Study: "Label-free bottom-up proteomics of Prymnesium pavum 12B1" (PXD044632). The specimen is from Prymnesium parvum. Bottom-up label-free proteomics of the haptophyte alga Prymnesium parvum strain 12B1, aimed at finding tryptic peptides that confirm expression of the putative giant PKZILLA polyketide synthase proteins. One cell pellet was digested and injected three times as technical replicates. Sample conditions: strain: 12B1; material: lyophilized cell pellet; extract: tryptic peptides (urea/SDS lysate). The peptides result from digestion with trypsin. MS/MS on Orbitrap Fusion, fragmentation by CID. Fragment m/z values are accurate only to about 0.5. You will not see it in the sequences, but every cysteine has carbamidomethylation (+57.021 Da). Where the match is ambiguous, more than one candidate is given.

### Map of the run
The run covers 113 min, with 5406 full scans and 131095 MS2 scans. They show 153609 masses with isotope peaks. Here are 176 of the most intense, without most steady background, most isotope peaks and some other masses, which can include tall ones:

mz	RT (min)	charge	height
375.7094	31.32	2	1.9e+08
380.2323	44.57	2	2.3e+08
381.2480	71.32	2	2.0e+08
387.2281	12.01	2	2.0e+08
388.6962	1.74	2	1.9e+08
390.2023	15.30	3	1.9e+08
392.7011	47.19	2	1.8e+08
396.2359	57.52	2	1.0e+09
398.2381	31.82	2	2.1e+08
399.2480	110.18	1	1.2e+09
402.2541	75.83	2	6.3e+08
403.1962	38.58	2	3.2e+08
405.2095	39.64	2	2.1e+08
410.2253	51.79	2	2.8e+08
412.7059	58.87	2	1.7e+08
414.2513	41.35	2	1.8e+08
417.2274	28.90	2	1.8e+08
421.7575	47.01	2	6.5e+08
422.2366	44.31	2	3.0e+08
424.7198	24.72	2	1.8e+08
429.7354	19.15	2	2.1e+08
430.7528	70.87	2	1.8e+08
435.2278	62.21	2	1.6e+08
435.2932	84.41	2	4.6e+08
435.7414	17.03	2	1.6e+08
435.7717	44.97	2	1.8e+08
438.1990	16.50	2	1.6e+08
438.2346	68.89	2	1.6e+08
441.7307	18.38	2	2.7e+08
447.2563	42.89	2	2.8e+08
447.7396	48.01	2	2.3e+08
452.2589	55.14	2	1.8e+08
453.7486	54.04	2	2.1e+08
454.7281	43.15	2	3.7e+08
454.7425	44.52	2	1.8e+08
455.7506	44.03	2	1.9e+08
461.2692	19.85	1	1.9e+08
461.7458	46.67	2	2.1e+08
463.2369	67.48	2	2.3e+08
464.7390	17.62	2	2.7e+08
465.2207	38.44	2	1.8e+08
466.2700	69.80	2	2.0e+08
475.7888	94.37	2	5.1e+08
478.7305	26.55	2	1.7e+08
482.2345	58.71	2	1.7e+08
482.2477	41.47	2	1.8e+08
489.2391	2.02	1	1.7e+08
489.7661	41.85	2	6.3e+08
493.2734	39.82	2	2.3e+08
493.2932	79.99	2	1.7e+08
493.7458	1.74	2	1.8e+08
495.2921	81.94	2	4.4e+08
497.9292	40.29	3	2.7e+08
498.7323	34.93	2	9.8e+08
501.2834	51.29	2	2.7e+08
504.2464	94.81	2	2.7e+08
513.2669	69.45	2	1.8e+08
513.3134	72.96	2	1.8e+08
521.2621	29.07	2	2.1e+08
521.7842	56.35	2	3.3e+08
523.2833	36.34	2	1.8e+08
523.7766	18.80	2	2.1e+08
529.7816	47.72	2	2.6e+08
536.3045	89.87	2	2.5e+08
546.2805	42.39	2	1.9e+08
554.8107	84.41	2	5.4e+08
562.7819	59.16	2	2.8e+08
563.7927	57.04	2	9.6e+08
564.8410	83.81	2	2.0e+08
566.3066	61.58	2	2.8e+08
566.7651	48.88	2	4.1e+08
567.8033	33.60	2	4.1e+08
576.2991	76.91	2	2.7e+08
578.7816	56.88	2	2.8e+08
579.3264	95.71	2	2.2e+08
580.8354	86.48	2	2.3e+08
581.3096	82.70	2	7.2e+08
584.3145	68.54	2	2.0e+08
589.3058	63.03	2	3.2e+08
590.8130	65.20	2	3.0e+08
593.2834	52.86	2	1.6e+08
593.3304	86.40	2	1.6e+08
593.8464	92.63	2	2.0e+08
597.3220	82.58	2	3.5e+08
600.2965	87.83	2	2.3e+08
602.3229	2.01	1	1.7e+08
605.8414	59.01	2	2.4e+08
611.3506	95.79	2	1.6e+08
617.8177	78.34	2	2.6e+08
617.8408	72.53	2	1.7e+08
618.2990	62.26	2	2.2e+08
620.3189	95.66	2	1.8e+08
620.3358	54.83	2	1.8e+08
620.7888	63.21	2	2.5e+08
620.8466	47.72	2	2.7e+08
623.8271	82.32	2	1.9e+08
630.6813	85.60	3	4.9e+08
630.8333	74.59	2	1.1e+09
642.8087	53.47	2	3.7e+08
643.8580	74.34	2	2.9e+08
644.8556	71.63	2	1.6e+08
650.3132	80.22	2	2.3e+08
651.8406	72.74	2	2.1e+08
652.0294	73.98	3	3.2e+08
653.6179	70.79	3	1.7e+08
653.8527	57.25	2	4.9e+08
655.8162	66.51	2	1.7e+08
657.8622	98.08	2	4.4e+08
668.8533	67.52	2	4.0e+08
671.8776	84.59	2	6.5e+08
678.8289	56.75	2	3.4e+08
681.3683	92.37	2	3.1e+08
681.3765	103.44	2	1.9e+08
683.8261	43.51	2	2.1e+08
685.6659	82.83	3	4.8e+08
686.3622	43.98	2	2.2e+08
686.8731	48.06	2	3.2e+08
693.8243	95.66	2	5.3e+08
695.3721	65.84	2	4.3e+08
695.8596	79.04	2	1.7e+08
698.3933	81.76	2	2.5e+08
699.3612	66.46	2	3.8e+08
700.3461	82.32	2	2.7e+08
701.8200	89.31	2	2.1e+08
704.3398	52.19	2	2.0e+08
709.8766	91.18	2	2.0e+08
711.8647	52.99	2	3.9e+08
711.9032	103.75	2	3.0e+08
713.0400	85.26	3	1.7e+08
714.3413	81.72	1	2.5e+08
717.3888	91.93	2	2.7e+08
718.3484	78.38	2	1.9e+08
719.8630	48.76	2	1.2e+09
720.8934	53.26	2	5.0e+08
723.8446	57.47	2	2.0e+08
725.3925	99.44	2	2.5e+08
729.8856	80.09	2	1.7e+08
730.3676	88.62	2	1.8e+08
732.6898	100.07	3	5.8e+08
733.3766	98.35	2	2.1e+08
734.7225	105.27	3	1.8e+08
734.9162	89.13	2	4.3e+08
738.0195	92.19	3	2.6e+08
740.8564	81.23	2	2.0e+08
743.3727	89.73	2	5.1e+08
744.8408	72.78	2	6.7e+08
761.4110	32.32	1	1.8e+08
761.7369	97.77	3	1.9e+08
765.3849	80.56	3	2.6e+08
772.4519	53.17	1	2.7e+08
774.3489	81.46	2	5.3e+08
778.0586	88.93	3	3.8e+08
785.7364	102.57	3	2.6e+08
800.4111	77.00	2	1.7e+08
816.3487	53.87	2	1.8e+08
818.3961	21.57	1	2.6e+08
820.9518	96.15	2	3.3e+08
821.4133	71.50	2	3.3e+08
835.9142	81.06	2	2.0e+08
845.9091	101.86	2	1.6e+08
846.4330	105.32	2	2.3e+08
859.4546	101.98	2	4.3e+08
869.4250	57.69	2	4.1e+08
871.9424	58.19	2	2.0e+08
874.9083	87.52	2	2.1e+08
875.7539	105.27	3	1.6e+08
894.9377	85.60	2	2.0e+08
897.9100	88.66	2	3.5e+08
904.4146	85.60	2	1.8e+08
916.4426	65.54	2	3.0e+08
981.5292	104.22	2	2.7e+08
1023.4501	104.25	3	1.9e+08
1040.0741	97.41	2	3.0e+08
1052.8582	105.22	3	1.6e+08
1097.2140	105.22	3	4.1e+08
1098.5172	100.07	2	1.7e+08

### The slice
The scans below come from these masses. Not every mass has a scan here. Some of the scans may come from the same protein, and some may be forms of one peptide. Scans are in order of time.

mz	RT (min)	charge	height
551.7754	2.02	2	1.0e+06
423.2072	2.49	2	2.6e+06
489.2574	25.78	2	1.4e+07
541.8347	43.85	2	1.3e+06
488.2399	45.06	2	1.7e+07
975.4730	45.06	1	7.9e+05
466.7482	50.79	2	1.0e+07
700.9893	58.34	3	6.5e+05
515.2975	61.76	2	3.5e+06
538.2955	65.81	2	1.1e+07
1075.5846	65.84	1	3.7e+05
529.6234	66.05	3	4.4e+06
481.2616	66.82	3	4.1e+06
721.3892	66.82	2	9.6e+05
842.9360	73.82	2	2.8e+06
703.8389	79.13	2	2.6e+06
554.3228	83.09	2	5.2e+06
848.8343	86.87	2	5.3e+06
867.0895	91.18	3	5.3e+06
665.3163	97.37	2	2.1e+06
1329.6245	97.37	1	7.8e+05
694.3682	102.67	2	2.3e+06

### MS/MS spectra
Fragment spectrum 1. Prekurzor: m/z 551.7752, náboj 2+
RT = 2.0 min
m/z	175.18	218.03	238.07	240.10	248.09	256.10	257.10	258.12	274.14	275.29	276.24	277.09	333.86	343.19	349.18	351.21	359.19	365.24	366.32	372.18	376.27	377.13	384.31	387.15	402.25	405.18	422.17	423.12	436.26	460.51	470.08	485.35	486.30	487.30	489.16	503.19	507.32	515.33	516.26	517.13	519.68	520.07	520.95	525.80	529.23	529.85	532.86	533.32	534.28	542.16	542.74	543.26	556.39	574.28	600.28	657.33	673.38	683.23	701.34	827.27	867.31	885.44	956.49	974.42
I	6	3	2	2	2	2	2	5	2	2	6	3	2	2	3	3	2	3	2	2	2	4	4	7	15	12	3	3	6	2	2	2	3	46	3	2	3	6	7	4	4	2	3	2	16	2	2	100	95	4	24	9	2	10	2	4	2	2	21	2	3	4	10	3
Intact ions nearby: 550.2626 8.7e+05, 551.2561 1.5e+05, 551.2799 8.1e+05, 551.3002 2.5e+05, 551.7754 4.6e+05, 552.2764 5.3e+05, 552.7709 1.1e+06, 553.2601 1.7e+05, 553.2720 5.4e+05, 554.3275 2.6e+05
Peaks accounted for: y_2 +AK at 218.03, y_4 +PS at 402.25, y_6 +AT at 574.28, b_3 +RGE at 343.19, b_5 +AD at 529.23, b_6 +A at 600.28, b_7 +T at 701.34, b_9 +PS at 885.44, b_10 +A at 956.49, y_4-H2O at 384.31, y_5-H2O at 485.35, y_5-NH3 at 486.30, parent-H2O(2+) at 542.74
Assignment: RGEADATPSAK
P(correct): 99%
From: Srp40 C-terminal domain-containing protein (AB1Y20_017855, A0AB34JMY9)

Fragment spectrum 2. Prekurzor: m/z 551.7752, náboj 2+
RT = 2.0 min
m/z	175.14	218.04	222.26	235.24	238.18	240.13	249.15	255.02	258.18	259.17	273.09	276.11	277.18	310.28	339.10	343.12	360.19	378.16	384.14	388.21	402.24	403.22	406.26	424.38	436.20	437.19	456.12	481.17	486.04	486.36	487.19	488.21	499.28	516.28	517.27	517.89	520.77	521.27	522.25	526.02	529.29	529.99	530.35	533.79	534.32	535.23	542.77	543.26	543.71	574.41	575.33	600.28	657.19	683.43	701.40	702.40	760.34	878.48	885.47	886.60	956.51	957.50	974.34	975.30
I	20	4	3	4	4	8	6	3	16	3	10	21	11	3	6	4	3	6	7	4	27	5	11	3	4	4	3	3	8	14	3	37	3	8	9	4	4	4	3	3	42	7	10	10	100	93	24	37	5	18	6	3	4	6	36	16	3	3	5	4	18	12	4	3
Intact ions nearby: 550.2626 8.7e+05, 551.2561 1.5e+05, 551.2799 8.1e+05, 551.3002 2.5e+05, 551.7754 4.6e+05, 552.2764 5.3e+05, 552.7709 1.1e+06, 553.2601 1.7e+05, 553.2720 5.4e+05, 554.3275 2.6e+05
The same precursor as scan 1 and at about the same time. The peaks in common include scan 1's b_5, b_6, b_7, b_9, b_10, y_4 and y_6.
Peaks accounted for: y_4 at 402.24, y_6 +AT at 574.41, b_5 at 529.29, b_6 +A at 600.28, b_7 +T at 701.40, b_9 +PS at 885.47, b_10 +A at 956.51, y_5-NH3 at 486.36, b_7-H2O at 683.43, parent-H2O(2+) at 543.26, y_4 M+1 at 403.22, y_5-NH3 M+1 at 487.19, y_6 M+1 at 575.33, b_7 M+1 at 702.40, b_9 M+1 at 886.60, b_10 M+1 at 957.50
Assignment: RGEADATPSAK
P(correct): 99%
From: Srp40 C-terminal domain-containing protein (AB1Y20_017855, A0AB34JMY9)

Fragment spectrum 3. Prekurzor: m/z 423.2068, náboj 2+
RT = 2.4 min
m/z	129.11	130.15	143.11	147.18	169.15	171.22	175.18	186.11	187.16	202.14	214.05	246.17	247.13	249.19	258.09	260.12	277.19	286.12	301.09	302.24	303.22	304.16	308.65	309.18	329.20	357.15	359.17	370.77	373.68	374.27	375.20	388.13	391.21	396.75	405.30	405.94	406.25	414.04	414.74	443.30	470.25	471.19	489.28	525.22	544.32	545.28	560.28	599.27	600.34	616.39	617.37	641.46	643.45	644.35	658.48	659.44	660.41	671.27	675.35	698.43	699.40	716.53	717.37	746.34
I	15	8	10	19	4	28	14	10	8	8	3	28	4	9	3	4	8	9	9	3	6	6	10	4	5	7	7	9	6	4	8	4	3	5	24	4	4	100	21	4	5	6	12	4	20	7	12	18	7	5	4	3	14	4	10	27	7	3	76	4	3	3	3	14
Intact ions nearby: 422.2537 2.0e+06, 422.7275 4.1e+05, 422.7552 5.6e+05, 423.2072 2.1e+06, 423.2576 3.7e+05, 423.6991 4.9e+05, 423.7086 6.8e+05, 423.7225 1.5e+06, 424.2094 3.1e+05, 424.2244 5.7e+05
Peaks accounted for: y_1 +R at 175.18, y_2 +E at 304.16, y_3 +A at 375.20, y_4 +N at 489.28, y_5 +A at 560.28, y_6 +D at 675.35, y_7 +A at 746.34, y_7(2+) at 373.68, b_2 +VA at 171.22, b_3 +D at 286.12, b_7 at 671.27, b_6-NH3 at 525.22, a_2 at 143.11, a_3 at 258.09, a_5 at 443.30, parent-H2O(2+) at 414.04
Assignment: VADANAER
P(correct): 99%
From: Galactose oxidase-like Early set domain-containing protein (AB1Y20_017214, A0AB34IB56)

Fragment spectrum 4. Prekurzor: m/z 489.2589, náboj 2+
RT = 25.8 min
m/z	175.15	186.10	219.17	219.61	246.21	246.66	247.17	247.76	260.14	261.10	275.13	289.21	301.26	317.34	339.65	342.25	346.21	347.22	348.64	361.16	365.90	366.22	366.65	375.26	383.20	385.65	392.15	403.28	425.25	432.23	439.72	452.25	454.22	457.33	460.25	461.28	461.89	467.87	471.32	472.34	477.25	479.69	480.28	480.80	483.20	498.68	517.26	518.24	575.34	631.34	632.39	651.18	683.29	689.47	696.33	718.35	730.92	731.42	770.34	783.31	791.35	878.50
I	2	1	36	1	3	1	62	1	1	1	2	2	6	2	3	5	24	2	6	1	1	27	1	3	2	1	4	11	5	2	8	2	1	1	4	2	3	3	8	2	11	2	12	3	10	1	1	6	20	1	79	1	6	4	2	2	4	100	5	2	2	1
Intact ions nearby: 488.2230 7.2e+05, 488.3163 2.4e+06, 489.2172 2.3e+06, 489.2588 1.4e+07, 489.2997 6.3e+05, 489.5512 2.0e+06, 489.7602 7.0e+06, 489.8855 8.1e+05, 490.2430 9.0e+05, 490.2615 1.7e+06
Peaks accounted for: y_1 +R at 175.15, y_2 +A at 246.21, y_3 +T at 347.22, y_4 +N at 461.28, y_5 +G at 518.24, y_6 +G at 575.34, y_7 +G at 632.39, y_8 +V at 731.42, y_8(2+) at 366.22, y_9(2+) +F at 439.72, b_2 +VF at 247.17, b_3 +V at 346.21, b_4 +G at 403.28, b_5 +G at 460.25, a_2 at 219.17, a_4 at 375.26, parent-H2O(2+) at 480.28
Assignment: VFVGGGNTAR
P(correct): 99%
From: Galactose oxidase-like Early set domain-containing protein (AB1Y20_017214, A0AB34IB56)

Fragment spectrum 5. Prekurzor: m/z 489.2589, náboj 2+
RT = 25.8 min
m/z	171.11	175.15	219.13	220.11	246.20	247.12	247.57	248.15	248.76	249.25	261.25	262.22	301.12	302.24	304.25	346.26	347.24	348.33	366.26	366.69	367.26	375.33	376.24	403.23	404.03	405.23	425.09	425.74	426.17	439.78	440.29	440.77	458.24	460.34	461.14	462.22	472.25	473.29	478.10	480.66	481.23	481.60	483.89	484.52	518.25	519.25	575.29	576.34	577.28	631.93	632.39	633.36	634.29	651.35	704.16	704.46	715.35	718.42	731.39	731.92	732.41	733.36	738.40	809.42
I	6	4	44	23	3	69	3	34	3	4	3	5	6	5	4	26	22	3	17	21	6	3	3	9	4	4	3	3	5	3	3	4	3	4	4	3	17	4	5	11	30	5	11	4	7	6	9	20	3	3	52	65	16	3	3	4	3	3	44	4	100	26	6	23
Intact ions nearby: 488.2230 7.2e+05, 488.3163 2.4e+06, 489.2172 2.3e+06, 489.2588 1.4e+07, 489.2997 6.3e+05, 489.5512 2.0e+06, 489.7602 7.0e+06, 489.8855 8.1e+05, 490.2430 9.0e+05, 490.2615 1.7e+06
The same precursor as scan 4 and at about the same time. Shared peaks include that scan's y_1, y_2, y_3, y_5, y_6, y_7, y_8 and y_8(2+).
Peaks accounted for: y_1 +R at 175.15, y_2 +A at 246.20, y_3 +T at 347.24, y_5 +GN at 518.25, y_6 +G at 575.29, y_7 +G at 632.39, y_8 +V at 731.39, y_8(2+) at 366.69, b_2 +VF at 247.12, b_3 +V at 346.26, b_4 +G at 403.23, b_5 +G at 460.34, b_8 +GNT at 732.41, b_8-NH3 at 715.35, a_2 at 219.13, a_4 at 375.33, parent-NH3(2+) at 481.23, b_8 M+1 at 733.36
Assignment: VFVGGGNTAR
P(correct): 99%
From: Galactose oxidase-like Early set domain-containing protein (AB1Y20_017214, A0AB34IB56)

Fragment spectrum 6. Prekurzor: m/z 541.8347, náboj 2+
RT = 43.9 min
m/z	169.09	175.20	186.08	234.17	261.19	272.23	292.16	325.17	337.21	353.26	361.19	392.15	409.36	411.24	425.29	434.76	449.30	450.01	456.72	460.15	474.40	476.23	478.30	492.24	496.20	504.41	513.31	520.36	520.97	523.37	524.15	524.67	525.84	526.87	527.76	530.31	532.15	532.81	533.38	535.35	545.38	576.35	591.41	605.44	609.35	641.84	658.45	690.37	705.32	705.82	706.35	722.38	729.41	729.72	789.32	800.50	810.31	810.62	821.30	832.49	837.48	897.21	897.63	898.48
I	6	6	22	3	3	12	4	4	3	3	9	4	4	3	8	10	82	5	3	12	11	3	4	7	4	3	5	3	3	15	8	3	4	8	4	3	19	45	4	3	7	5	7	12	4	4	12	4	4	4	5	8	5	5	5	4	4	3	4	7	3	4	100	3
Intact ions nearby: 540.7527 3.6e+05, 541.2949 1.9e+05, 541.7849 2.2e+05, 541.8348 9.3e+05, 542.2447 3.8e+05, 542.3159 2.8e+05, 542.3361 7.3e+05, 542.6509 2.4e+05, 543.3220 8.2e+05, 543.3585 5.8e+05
Peaks accounted for: y_1 +R at 175.20, y_3 +SV at 361.19, y_4 +L at 474.40, y_5 +A at 545.38, y_6 +L at 658.45, y_7 +A at 729.41, y_8 +A at 800.50, y_9 +P at 897.63, y_9(2+) at 449.30, b_2 +GK at 186.08, b_5 +PAA at 425.29, b_7 +LA at 609.35, b_8 +L at 722.38, b_2-NH3 at 169.09, b_4-NH3 at 337.21, b_6-H2O at 520.36, b_7-H2O at 591.41, parent-H2O(2+) at 532.81, y_9 M+1 at 898.48
Assignment: GKPAALALSVR
P(correct): 99%
From: Galactose oxidase-like Early set domain-containing protein (AB1Y20_017214, A0AB34IB56)

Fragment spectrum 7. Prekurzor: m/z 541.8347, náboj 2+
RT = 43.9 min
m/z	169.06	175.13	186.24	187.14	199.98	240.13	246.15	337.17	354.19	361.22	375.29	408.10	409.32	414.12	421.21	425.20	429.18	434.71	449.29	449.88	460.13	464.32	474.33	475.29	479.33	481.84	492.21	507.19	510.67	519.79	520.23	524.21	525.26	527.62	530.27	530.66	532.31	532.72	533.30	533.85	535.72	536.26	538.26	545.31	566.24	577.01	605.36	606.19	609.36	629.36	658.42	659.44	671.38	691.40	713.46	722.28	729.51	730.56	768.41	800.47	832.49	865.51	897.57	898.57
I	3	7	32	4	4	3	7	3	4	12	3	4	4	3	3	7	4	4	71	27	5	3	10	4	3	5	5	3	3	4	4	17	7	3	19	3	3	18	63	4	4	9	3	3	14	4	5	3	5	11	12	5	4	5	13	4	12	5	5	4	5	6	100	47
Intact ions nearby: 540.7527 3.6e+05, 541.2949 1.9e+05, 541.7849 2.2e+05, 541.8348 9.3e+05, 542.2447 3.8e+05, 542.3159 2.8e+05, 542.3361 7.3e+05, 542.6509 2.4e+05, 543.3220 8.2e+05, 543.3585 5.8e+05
Same precursor as scan 6 and at about the same time. Shared peaks include that scan's y_3, y_4, y_5, y_6, y_7, y_8, y_9 and y_9(2+).
Peaks accounted for: y_1 +R at 175.13, y_3 +SV at 361.22, y_4 +L at 474.33, y_5 +A at 545.31, y_6 +L at 658.42, y_7 +A at 729.51, y_8 +A at 800.47, y_9 +P at 897.57, y_9(2+) at 449.29, b_2 +GK at 186.24, b_4 +PA at 354.19, b_5 +A at 425.20, b_6 +L at 538.26, b_7 +A at 609.36, b_2-NH3 at 169.06, b_4-NH3 at 337.17, parent-H2O(2+) at 533.30, y_4 M+1 at 475.29, y_6 M+1 at 659.44, y_7 M+1 at 730.56, y_9 M+1 at 898.57
Assignment: GKPAALALSVR
P(correct): 99%
From: Galactose oxidase-like Early set domain-containing protein (AB1Y20_017214, A0AB34IB56)

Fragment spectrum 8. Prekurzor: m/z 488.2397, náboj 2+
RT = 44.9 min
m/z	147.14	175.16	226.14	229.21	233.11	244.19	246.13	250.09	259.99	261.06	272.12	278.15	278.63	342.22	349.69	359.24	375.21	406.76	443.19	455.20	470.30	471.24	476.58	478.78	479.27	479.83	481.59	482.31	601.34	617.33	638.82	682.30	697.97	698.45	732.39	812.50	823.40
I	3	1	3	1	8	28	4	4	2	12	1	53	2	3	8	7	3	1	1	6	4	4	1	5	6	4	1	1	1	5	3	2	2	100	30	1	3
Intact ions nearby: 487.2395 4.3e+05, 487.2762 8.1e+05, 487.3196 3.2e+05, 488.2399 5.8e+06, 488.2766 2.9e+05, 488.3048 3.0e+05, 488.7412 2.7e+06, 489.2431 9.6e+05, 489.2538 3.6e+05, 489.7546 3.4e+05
Peaks accounted for: y_1 +K at 147.14, y_2 +P at 244.19, y_3 +D at 359.24, y_6 +PLE at 698.45, y_6(2+) at 349.69, b_2 +YN at 278.15, b_3 +P at 375.21, b_5 +LE at 617.33, b_6 +D at 732.39, y_2-H2O at 226.14, y_3-NH3 at 342.22, b_2-NH3 at 261.06, a_2 at 250.09, parent-H2O(2+) at 479.27
Assignment: YNPLEDPK
P(correct): 99%
From: Uncharacterized protein (AB1Y20_014159, A0AB34IFF9)

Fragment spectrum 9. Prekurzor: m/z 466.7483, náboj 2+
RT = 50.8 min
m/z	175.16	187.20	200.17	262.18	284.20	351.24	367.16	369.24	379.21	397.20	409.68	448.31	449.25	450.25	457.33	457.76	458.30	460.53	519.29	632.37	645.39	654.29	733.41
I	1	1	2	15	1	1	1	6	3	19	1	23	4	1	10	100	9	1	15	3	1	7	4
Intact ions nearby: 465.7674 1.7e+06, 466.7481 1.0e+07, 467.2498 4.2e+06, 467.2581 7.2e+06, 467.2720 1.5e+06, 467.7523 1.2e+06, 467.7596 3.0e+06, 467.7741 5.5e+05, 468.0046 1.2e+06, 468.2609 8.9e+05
Peaks accounted for: y_1 +R at 175.16, y_2 +S at 262.18, y_3 +W at 448.31, y_4 +A at 519.29, y_5 +L at 632.37, y_6 +T at 733.41, b_2 +QA at 200.17, b_3-NH3 at 284.20, b_4-NH3 at 397.20, b_6-NH3 at 654.29, a_5 at 457.33, parent-H2O(2+) at 457.76, y_3 M+1 at 449.25
Assignment: QATLAWSR
P(correct): 99%
From: Uncharacterized protein (AB1Y20_014159, A0AB34IFF9)

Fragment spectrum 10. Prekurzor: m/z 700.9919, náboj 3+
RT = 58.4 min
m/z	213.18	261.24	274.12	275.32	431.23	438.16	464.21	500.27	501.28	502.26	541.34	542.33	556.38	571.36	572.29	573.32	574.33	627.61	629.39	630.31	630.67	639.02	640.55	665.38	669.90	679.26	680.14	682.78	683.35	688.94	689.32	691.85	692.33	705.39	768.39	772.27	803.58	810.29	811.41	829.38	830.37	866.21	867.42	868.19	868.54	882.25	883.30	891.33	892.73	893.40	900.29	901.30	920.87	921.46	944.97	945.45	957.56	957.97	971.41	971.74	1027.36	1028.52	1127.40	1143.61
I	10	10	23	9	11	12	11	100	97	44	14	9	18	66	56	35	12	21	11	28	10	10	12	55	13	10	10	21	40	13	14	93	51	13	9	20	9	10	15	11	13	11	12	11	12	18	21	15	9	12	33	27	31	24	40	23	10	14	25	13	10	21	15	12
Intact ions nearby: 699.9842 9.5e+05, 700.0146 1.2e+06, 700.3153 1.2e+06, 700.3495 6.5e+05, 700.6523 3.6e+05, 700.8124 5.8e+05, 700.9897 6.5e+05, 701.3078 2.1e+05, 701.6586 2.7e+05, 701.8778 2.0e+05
Peaks accounted for: nothing assigned
Assignment: no confident match

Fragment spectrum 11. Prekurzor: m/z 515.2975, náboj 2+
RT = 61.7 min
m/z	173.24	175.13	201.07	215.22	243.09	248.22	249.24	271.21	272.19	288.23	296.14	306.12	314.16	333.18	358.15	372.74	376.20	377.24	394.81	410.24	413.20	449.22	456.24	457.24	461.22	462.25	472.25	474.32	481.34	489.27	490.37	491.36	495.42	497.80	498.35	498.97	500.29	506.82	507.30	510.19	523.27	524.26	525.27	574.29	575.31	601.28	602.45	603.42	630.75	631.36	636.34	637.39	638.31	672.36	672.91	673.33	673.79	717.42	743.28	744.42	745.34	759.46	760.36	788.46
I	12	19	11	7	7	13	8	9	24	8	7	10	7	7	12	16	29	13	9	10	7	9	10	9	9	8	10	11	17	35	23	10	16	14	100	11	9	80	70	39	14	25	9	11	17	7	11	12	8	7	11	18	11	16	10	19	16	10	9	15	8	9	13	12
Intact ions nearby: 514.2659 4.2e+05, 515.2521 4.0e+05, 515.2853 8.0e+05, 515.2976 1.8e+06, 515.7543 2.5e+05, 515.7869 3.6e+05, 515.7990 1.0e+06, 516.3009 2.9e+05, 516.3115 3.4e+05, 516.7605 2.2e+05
Peaks accounted for: y_2 +TK at 248.22, y_3 +Q at 376.20, y_4 +I at 489.27, y_5 +L at 602.45, b_2 +EL at 243.09, b_3 +A at 314.16, b_3-H2O at 296.14, b_4-H2O at 410.24, b_5-H2O at 523.27, b_5-NH3 at 524.26, b_6-H2O at 636.34, b_6-NH3 at 637.39, a_2 at 215.22, b_5-NH3 M+1 at 525.27
Assignment: ELANLIQTK
P(correct): 99%
From: G domain-containing protein (AB1Y20_010042, A0AB34K2K5)

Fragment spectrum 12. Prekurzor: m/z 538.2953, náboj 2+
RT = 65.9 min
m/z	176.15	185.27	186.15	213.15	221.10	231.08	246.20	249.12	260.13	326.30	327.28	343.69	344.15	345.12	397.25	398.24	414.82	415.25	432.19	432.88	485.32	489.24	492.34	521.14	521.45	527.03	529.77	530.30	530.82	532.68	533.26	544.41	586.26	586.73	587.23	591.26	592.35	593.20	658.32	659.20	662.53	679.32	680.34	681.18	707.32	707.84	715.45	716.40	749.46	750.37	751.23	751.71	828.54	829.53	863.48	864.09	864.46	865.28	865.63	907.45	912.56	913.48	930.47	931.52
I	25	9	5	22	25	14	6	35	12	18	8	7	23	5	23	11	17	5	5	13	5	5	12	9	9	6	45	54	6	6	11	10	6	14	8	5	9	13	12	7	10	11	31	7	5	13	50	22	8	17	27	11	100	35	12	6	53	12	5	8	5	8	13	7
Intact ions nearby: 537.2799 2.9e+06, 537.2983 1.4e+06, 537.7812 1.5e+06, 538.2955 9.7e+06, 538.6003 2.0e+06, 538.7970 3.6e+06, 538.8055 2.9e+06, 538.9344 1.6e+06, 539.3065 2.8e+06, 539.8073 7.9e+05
Peaks accounted for: y_5 at 592.35, y_6 +S at 679.32, y_7 +A at 750.37, y_8 +L at 863.48, y_8(2+) at 432.19, b_2 +VL at 213.15, b_3 +L at 326.30, b_4 +A at 397.25, b_8 at 715.45, y_2-NH3 at 344.15, a_2 at 185.27, parent-H2O(2+) at 529.77, b_8 M+1 at 716.40
Assignment: VLLASGSSWR
P(correct): 99%
From: Galactose oxidase-like Early set domain-containing protein (AB1Y20_017214, A0AB34IB56)

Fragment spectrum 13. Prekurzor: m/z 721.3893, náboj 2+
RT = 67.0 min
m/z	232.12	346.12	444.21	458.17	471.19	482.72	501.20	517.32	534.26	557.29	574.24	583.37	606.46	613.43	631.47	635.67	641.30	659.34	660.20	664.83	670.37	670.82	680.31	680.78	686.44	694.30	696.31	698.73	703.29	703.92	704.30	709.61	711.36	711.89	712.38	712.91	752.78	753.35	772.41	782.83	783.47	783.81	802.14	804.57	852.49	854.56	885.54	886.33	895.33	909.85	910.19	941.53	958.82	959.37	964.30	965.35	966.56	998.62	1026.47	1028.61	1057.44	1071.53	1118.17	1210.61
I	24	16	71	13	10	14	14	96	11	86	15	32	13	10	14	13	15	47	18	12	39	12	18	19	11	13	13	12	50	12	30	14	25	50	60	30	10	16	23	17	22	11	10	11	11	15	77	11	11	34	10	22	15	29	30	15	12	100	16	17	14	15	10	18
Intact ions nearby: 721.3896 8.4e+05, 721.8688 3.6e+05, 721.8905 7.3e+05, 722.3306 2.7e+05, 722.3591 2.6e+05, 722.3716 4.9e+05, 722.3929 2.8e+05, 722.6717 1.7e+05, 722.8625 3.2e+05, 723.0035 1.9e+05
Peaks accounted for: y_2 +GR at 232.12, y_4 +PD at 444.21, y_5 +L at 557.29, y_6 +L at 670.37, y_7 +L at 783.47, y_8 +A at 854.56, y_9 +S at 941.53, y_10 +S at 1028.61, y_11(2+) +H at 583.37, y_12(2+) +Y at 664.83, b_4 at 501.20, b_6 +SA at 659.34, b_7 +L at 772.41, b_8 +L at 885.54, b_9 +L at 998.62, b_11 +PD at 1210.61, b_6-H2O at 641.30, parent-H2O(2+) at 712.38, b_6 M+1 at 660.20
Assignment: LYHSSALLLPDGR
P(correct): 99%
From: Galactose oxidase-like Early set domain-containing protein (AB1Y20_017214, A0AB34IB56)

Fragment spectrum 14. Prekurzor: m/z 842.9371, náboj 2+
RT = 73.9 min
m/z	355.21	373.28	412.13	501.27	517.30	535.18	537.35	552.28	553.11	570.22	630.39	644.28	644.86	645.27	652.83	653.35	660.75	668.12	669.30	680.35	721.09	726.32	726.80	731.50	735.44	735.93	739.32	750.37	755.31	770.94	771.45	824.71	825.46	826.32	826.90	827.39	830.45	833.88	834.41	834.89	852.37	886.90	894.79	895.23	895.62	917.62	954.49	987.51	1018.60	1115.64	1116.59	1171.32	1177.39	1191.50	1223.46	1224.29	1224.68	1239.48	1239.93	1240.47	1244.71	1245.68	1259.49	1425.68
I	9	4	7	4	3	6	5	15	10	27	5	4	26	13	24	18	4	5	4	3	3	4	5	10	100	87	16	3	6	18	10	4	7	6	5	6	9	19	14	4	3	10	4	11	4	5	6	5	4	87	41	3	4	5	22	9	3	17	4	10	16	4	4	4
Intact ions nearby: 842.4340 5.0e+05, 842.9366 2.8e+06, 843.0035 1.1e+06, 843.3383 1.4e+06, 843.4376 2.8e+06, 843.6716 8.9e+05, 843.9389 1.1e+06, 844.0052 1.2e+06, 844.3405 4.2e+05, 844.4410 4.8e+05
Peaks accounted for: y_3 +ILK at 373.28, y_4 +Q at 501.27, y_5 +E at 630.39, y_6 +T at 731.50, y_7 +V at 830.45, y_8 +S at 917.62, y_9 +T at 1018.60, y_10 +P at 1115.64, y_11 +E at 1244.71, y_13(2+) +PQ at 735.44, y_14(2+) +A at 770.94, b_6 at 570.22, b_10 at 954.49, b_14 at 1425.68, y_3-H2O at 355.21, b_6-H2O at 552.28, b_8-H2O at 750.37, a_9 at 827.39, parent-H2O(2+) at 833.88, y_10 M+1 at 1116.59, y_11 M+1 at 1245.68
Assignment: GSAPQEPTSVTEQILK
P(correct): 99%
From: G domain-containing protein (AB1Y20_010042, A0AB34K2K5)

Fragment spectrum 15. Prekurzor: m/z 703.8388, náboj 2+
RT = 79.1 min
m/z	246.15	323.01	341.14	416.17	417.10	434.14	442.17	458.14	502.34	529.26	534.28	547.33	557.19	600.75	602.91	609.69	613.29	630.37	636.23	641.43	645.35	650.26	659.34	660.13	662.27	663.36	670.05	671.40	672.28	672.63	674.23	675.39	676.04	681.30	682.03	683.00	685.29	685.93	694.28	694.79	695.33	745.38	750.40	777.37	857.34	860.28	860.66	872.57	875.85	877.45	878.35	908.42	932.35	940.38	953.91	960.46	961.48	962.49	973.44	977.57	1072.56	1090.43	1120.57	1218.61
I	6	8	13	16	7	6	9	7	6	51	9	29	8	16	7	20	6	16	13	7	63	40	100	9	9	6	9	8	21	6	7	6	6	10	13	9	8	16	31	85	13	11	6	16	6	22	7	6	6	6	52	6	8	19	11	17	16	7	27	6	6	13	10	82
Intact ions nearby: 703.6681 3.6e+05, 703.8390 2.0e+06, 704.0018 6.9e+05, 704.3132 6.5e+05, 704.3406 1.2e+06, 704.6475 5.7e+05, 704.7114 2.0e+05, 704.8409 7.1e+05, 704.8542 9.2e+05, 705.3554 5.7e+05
Peaks accounted for: y_5 at 529.26, y_6 +T at 630.37, y_7 +D at 745.38, y_8 +D at 860.28, y_9 +L at 973.44, y_10 +F at 1120.57, b_5 at 434.14, b_6 +L at 547.33, b_7 +D at 662.27, b_8 +D at 777.37, b_9 +T at 878.35, b_11 +PD at 1090.43, b_12 +K at 1218.61, b_13(2+) +V at 659.34, y_6-NH3 at 613.29, b_5-H2O at 416.17, b_11-H2O at 1072.56, parent-H2O(2+) at 694.79
Assignment: GAASFLDDTPDKVA
P(correct): 99%
From: Plant heme peroxidase family profile domain-containing protein (AB1Y20_004497, A0AB34IWK7)

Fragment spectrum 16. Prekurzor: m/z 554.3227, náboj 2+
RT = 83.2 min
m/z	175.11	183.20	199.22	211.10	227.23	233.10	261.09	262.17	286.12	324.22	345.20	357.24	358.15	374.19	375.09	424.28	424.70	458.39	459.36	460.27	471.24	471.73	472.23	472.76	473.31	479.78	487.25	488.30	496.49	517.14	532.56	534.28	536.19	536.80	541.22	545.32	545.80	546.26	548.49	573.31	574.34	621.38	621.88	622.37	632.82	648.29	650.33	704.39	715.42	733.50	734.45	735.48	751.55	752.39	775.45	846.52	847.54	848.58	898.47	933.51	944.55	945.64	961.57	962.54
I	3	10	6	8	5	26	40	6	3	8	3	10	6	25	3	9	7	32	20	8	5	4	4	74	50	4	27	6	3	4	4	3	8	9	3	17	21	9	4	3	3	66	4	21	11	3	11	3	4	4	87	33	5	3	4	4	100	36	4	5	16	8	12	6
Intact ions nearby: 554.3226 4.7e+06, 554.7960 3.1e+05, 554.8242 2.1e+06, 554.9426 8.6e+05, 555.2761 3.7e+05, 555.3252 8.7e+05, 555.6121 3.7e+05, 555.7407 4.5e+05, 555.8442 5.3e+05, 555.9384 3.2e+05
Peaks accounted for: y_3 +PIK at 357.24, y_4 +T at 458.39, y_5 +Y at 621.38, y_6 +L at 734.45, y_7 +I at 847.54, y_7(2+) at 424.28, y_8 +P at 944.55, y_8(2+) at 472.76, b_2 +YP at 261.09, b_3 +I at 374.19, b_4 +L at 487.25, b_5 +Y at 650.33, b_6 +T at 751.55, b_8 +PI at 961.57, a_2 at 233.10, a_8 at 933.51, parent-H2O(2+) at 545.32, b_3 M+1 at 375.09, b_4 M+1 at 488.30, y_6 M+1 at 735.48, y_7 M+1 at 848.58, y_8 M+1 at 945.64, b_8 M+1 at 962.54
Assignment: YPILYTPIK
P(correct): 99%
From: Galactose oxidase-like Early set domain-containing protein (AB1Y20_017214, A0AB34IB56)

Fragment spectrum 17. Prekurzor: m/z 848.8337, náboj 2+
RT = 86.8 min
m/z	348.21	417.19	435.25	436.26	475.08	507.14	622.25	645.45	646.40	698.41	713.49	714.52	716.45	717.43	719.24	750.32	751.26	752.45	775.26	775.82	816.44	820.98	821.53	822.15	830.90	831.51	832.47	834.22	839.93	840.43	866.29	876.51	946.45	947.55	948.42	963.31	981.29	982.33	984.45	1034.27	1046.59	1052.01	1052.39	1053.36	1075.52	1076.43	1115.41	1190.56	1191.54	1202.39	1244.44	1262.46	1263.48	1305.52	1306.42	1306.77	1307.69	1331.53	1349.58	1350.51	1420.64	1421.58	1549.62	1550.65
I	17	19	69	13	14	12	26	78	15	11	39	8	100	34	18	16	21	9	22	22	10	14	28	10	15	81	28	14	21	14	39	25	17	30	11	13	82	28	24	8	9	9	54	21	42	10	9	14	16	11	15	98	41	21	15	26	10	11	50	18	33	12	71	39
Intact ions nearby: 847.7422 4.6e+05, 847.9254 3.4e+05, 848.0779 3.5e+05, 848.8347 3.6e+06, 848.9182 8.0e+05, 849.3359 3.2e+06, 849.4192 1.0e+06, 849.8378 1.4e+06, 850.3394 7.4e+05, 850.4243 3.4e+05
Peaks accounted for: y_4 at 507.14, y_5 +D at 622.25, y_6 +E at 751.26, y_7 +D at 866.29, y_8 +D at 981.29, y_9 +A at 1052.39, y_11 +PL at 1262.46, y_12 +S at 1349.58, b_3 +YAL at 348.21, b_4 +S at 435.25, b_6 +PL at 645.45, b_7 +A at 716.45, b_8 +D at 831.51, b_9 +D at 946.45, b_10 +E at 1075.52, b_11 +D at 1190.56, b_12 +D at 1305.52, b_13 +D at 1420.64, b_14 +E at 1549.62, y_8-H2O at 963.31, y_11-H2O at 1244.44, y_12-H2O at 1331.53, b_4-H2O at 417.19, b_7-H2O at 698.41, parent-H2O(2+) at 839.93, b_4 M+1 at 436.26, b_6 M+1 at 646.40, b_7 M+1 at 717.43, y_6 M+1 at 752.45, b_8 M+1 at 832.47, y_8 M+1 at 982.33, y_9 M+1 at 1053.36, b_10 M+1 at 1076.43, y_11 M+1 at 1263.48, b_12 M+1 at 1306.42, y_12 M+1 at 1350.51, b_13 M+1 at 1421.58, b_14 M+1 at 1550.65
Assignment: YALSPLADDEDDDEE
P(correct): 99%
From: Uncharacterized protein (AB1Y20_014159, A0AB34IFF9)

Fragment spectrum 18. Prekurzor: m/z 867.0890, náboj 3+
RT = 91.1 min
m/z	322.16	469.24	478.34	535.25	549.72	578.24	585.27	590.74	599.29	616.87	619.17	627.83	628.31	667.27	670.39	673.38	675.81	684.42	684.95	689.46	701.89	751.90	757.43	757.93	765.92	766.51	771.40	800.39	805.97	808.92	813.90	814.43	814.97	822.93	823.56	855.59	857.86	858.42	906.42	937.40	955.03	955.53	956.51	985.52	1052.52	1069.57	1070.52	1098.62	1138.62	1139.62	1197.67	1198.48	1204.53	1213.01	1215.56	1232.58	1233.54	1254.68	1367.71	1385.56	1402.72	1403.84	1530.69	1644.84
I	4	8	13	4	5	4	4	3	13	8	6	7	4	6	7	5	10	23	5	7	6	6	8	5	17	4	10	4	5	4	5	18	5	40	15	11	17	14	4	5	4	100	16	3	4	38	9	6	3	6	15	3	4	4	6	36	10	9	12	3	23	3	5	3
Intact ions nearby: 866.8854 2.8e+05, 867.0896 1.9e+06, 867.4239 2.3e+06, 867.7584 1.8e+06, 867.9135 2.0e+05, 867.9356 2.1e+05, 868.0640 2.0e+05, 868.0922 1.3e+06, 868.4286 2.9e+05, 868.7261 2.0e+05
Peaks accounted for: y_2 +FR at 322.16, y_3 +F at 469.24, y_7 at 858.42, y_8 +P at 955.53, y_8(2+) at 478.34, y_9 +N at 1069.57, y_9(2+) at 535.25, y_10 +Y at 1232.58, y_10(2+) at 616.87, y_11(2+) +I at 673.38, y_12 +G at 1402.72, y_12(2+) at 701.89, b_10 at 1098.62, b_10(2+) at 549.72, b_11 +V at 1197.67, b_12 +G at 1254.68, b_12(2+) at 627.83, b_13 +I at 1367.71, b_14 +Y at 1530.69, b_14(2+) at 765.92, b_15 +N at 1644.84, b_15(2+) at 822.93, b_21(2+) at 1139.62, b_22(2+) +F at 1213.01, y_5-NH3 at 667.27, y_8-H2O at 937.40, y_9-NH3 at 1052.52, y_10-NH3 at 1215.56, b_15-H2O(2+) at 813.90, b_5 or b_11(2+) at 599.29, b_13-H2O(2+) or b_13-NH3(2+) at 675.81, y_5 or b_13(2+) at 684.42, y_6 or b_7 at 771.40, y_8 M+1 at 956.51, y_9 M+1 at 1070.52, b_11 M+1 at 1198.48, y_10 M+1 at 1233.54, y_12 M+1 at 1403.84
Assignment: LNAYHTAVNNVGIYNPSSNTFFR
P(correct): 99%
From: Galactose oxidase-like Early set domain-containing protein (AB1Y20_017214, A0AB34IB56)

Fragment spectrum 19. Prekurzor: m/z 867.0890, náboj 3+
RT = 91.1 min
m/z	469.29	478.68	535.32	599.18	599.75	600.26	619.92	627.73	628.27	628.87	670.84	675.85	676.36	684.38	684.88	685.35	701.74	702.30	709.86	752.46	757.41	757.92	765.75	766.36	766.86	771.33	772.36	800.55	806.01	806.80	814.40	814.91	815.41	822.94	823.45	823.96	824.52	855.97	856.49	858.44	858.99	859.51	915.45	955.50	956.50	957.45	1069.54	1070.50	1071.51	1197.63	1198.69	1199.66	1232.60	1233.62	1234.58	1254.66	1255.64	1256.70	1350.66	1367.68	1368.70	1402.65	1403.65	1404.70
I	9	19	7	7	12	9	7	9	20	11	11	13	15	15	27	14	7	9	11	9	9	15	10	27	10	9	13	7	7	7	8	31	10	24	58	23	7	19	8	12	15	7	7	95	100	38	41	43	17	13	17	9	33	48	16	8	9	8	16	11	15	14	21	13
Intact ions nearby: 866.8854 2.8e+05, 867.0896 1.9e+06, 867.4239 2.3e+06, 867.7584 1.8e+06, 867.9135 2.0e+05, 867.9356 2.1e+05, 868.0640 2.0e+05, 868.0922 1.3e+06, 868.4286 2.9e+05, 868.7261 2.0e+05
Same precursor as scan 18 and at about the same time. Shared peaks include that scan's y_3, y_7, y_8, y_9, y_9(2+), y_10, y_12 and y_12(2+).
Peaks accounted for: y_3 +FFR at 469.29, y_5 +NT at 684.38, y_7 +SS at 858.44, y_8 +P at 955.50, y_9 +N at 1069.54, y_9(2+) at 535.32, y_10 +Y at 1232.60, y_12 +GI at 1402.65, y_12(2+) at 702.30, b_11 at 1197.63, b_12 +G at 1254.66, b_12(2+) at 628.27, b_13 +I at 1367.68, b_14(2+) +Y at 766.36, b_15(2+) +N at 822.94, a_9 at 956.50, y_6 or b_7 at 771.33
Assignment: LNAYHTAVNNVGIYNPSSNTFFR
P(correct): 90%
From: Galactose oxidase-like Early set domain-containing protein (AB1Y20_017214, A0AB34IB56)

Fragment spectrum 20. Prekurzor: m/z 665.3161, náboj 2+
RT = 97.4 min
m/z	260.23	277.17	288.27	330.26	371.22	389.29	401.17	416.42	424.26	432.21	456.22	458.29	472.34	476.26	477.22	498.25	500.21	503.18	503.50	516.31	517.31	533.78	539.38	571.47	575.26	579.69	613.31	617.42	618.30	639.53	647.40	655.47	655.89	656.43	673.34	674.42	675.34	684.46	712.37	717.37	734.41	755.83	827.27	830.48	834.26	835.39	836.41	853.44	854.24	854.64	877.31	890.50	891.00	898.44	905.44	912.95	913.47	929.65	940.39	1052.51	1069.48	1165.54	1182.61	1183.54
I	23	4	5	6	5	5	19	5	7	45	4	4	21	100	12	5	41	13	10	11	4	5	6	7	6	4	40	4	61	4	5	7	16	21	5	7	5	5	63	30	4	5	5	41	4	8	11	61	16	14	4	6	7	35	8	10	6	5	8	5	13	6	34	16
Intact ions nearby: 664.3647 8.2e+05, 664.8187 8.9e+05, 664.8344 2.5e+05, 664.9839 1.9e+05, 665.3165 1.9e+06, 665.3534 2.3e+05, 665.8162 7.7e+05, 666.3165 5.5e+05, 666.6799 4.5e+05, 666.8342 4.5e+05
Peaks accounted for: y_2 +LQ at 260.23, y_3 +E at 389.29, y_4 +S at 476.26, y_5 +V at 575.26, y_8 +DQS at 905.44, b_2 +LY at 277.17, b_3 +F at 424.26, b_4 +D at 539.38, b_7 +QSV at 853.44, b_8 +S at 940.39, b_9 +E at 1069.48, b_10 +L at 1182.61, y_3-H2O at 371.22, y_4-H2O at 458.29, b_7-H2O at 835.39, b_7-NH3 at 836.41, b_10-NH3 at 1165.54, parent-H2O(2+) at 655.89, y_4 M+1 at 477.22, b_10 M+1 at 1183.54
Assignment: LYFDQSVSELQ as its M+1 isotope
P(correct): 90%
From: G domain-containing protein (AB1Y20_010042, A0AB34K2K5)

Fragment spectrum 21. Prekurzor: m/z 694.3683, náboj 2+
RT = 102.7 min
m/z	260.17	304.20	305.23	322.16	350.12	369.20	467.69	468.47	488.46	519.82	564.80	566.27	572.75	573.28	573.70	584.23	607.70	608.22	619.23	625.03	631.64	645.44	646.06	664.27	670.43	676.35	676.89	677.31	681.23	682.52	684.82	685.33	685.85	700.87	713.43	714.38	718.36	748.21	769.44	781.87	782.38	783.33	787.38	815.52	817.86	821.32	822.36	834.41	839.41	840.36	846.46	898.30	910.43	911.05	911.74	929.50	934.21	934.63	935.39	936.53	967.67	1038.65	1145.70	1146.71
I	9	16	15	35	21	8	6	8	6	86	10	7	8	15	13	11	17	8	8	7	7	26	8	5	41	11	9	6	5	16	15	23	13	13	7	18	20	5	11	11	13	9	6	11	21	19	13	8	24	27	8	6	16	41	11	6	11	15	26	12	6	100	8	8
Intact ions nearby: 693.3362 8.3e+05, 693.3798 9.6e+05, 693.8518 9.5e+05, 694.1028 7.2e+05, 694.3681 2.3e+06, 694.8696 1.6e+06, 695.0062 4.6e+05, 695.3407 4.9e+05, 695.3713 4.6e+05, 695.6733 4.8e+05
Peaks accounted for: y_5 at 573.28, y_6 +P at 670.43, y_7 +V at 769.44, y_8 +A at 840.36, y_10 +PT at 1038.65, y_10(2+) at 519.82, b_2 +WY at 350.12, b_5 +PTA at 619.23, b_6 +V at 718.36, b_7 +P at 815.52, b_8-H2O at 910.43, a_2 at 322.16, a_7 at 787.38, parent-H2O(2+) at 685.33
Assignment: WYPTAVPLLDGR
P(correct): 90%
From: Galactose oxidase-like Early set domain-containing protein (AB1Y20_017214, A0AB34IB56)

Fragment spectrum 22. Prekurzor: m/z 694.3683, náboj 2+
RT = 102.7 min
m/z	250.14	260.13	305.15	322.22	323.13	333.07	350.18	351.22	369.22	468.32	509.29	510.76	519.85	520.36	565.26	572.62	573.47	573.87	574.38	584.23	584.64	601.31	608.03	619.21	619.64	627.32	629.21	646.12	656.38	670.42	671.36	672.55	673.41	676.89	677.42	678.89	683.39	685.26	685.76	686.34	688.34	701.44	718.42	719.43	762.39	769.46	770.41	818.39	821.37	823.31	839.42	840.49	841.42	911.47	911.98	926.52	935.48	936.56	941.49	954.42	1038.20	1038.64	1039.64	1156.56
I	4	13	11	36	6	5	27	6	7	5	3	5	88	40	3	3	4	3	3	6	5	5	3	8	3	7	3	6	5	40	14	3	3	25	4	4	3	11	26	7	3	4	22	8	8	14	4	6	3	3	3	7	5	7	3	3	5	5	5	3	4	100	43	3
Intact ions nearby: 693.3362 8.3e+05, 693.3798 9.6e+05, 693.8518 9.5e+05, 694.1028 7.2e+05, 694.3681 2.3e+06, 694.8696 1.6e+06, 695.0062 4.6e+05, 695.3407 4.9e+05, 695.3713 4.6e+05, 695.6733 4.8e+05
The same precursor as scan 21 and at about the same time. Recurring here: scan 21's b_5, b_6, y_5, y_6, y_7, y_8, y_10 and y_10(2+).
Peaks accounted for: y_5 at 573.47, y_6 +P at 670.42, y_7 +V at 769.46, y_8 +A at 840.49, y_9 +T at 941.49, y_10 +P at 1038.64, y_10(2+) at 519.85, b_2 +WY at 350.18, b_5 +PTA at 619.21, b_6 +V at 718.42, b_10 at 1156.56, a_2 at 322.22, parent-H2O(2+) at 685.26, b_2 M+1 at 351.22, y_6 M+1 at 671.36, b_6 M+1 at 719.43, y_7 M+1 at 770.41, y_8 M+1 at 841.42, y_10 M+1 at 1039.64
Assignment: WYPTAVPLLDGR
P(correct): 99%
From: Galactose oxidase-like Early set domain-containing protein (AB1Y20_017214, A0AB34IB56)

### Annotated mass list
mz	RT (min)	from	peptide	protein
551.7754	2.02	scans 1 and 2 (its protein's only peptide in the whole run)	RGEADATPSAK	Srp40 C-terminal domain-containing protein (A0AB34JMY9) (rests on one peptide)
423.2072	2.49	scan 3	VADANAER	Galactose oxidase-like Early set domain-containing protein (A0AB34IB56)
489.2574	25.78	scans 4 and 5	VFVGGGNTAR	Galactose oxidase-like Early set domain-containing protein (A0AB34IB56)
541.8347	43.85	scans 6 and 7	GKPAALALSVR	Galactose oxidase-like Early set domain-containing protein (A0AB34IB56)
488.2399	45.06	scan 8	YNPLEDPK	Uncharacterized protein (A0AB34IFF9)
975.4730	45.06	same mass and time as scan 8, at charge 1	YNPLEDPK	Uncharacterized protein (A0AB34IFF9)
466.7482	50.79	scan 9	QATLAWSR	Uncharacterized protein (A0AB34IFF9)
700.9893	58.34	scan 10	unlabelled	-
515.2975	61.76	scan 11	ELANLIQTK	G domain-containing protein (A0AB34K2K5)
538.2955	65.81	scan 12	VLLASGSSWR	Galactose oxidase-like Early set domain-containing protein (A0AB34IB56)
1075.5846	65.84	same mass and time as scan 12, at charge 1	VLLASGSSWR	Galactose oxidase-like Early set domain-containing protein (A0AB34IB56)
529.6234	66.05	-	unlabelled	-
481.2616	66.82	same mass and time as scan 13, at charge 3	LYHSSALLLPDGR	Galactose oxidase-like Early set domain-containing protein (A0AB34IB56)
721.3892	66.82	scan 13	LYHSSALLLPDGR	Galactose oxidase-like Early set domain-containing protein (A0AB34IB56)
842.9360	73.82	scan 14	GSAPQEPTSVTEQILK	G domain-containing protein (A0AB34K2K5)
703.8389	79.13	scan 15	GAASFLDDTPDKVA	Plant heme peroxidase family profile domain-containing protein (A0AB34IWK7)
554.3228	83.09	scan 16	YPILYTPIK	Galactose oxidase-like Early set domain-containing protein (A0AB34IB56)
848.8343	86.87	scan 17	YALSPLADDEDDDEE	Uncharacterized protein (A0AB34IFF9)
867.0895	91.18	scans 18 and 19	LNAYHTAVNNVGIYNPSSNTFFR	Galactose oxidase-like Early set domain-containing protein (A0AB34IB56)
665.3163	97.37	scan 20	LYFDQSVSELQ as its M+1 isotope	G domain-containing protein (A0AB34K2K5)
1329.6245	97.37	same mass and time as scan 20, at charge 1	LYFDQSVSELQ as its M+1 isotope	G domain-containing protein (A0AB34K2K5)
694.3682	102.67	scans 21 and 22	WYPTAVPLLDGR	Galactose oxidase-like Early set domain-containing protein (A0AB34IB56)

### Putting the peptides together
- Scans 3, 4, 5, 6, 7, 12, 13, 16, 18, 19, 21 and 22: 8 peptides of Galactose oxidase-like Early set domain-containing protein (AB1Y20_017214, A0AB34IB56). These scans cover residues 103-112, 146-168, 259-270, 554-562, 577-607 and 790-800 of its 815 residues.
- Scans 8, 9 and 17: 3 peptides of Uncharacterized protein (AB1Y20_014159, A0AB34IFF9). These scans cover residues 102-109 and 115-137 of its 137 residues.
- Scans 11, 14 and 20: 3 peptides of G domain-containing protein (AB1Y20_010042, A0AB34K2K5). These scans cover residues 10-25, 440-448 and 465-475 of its 475 residues.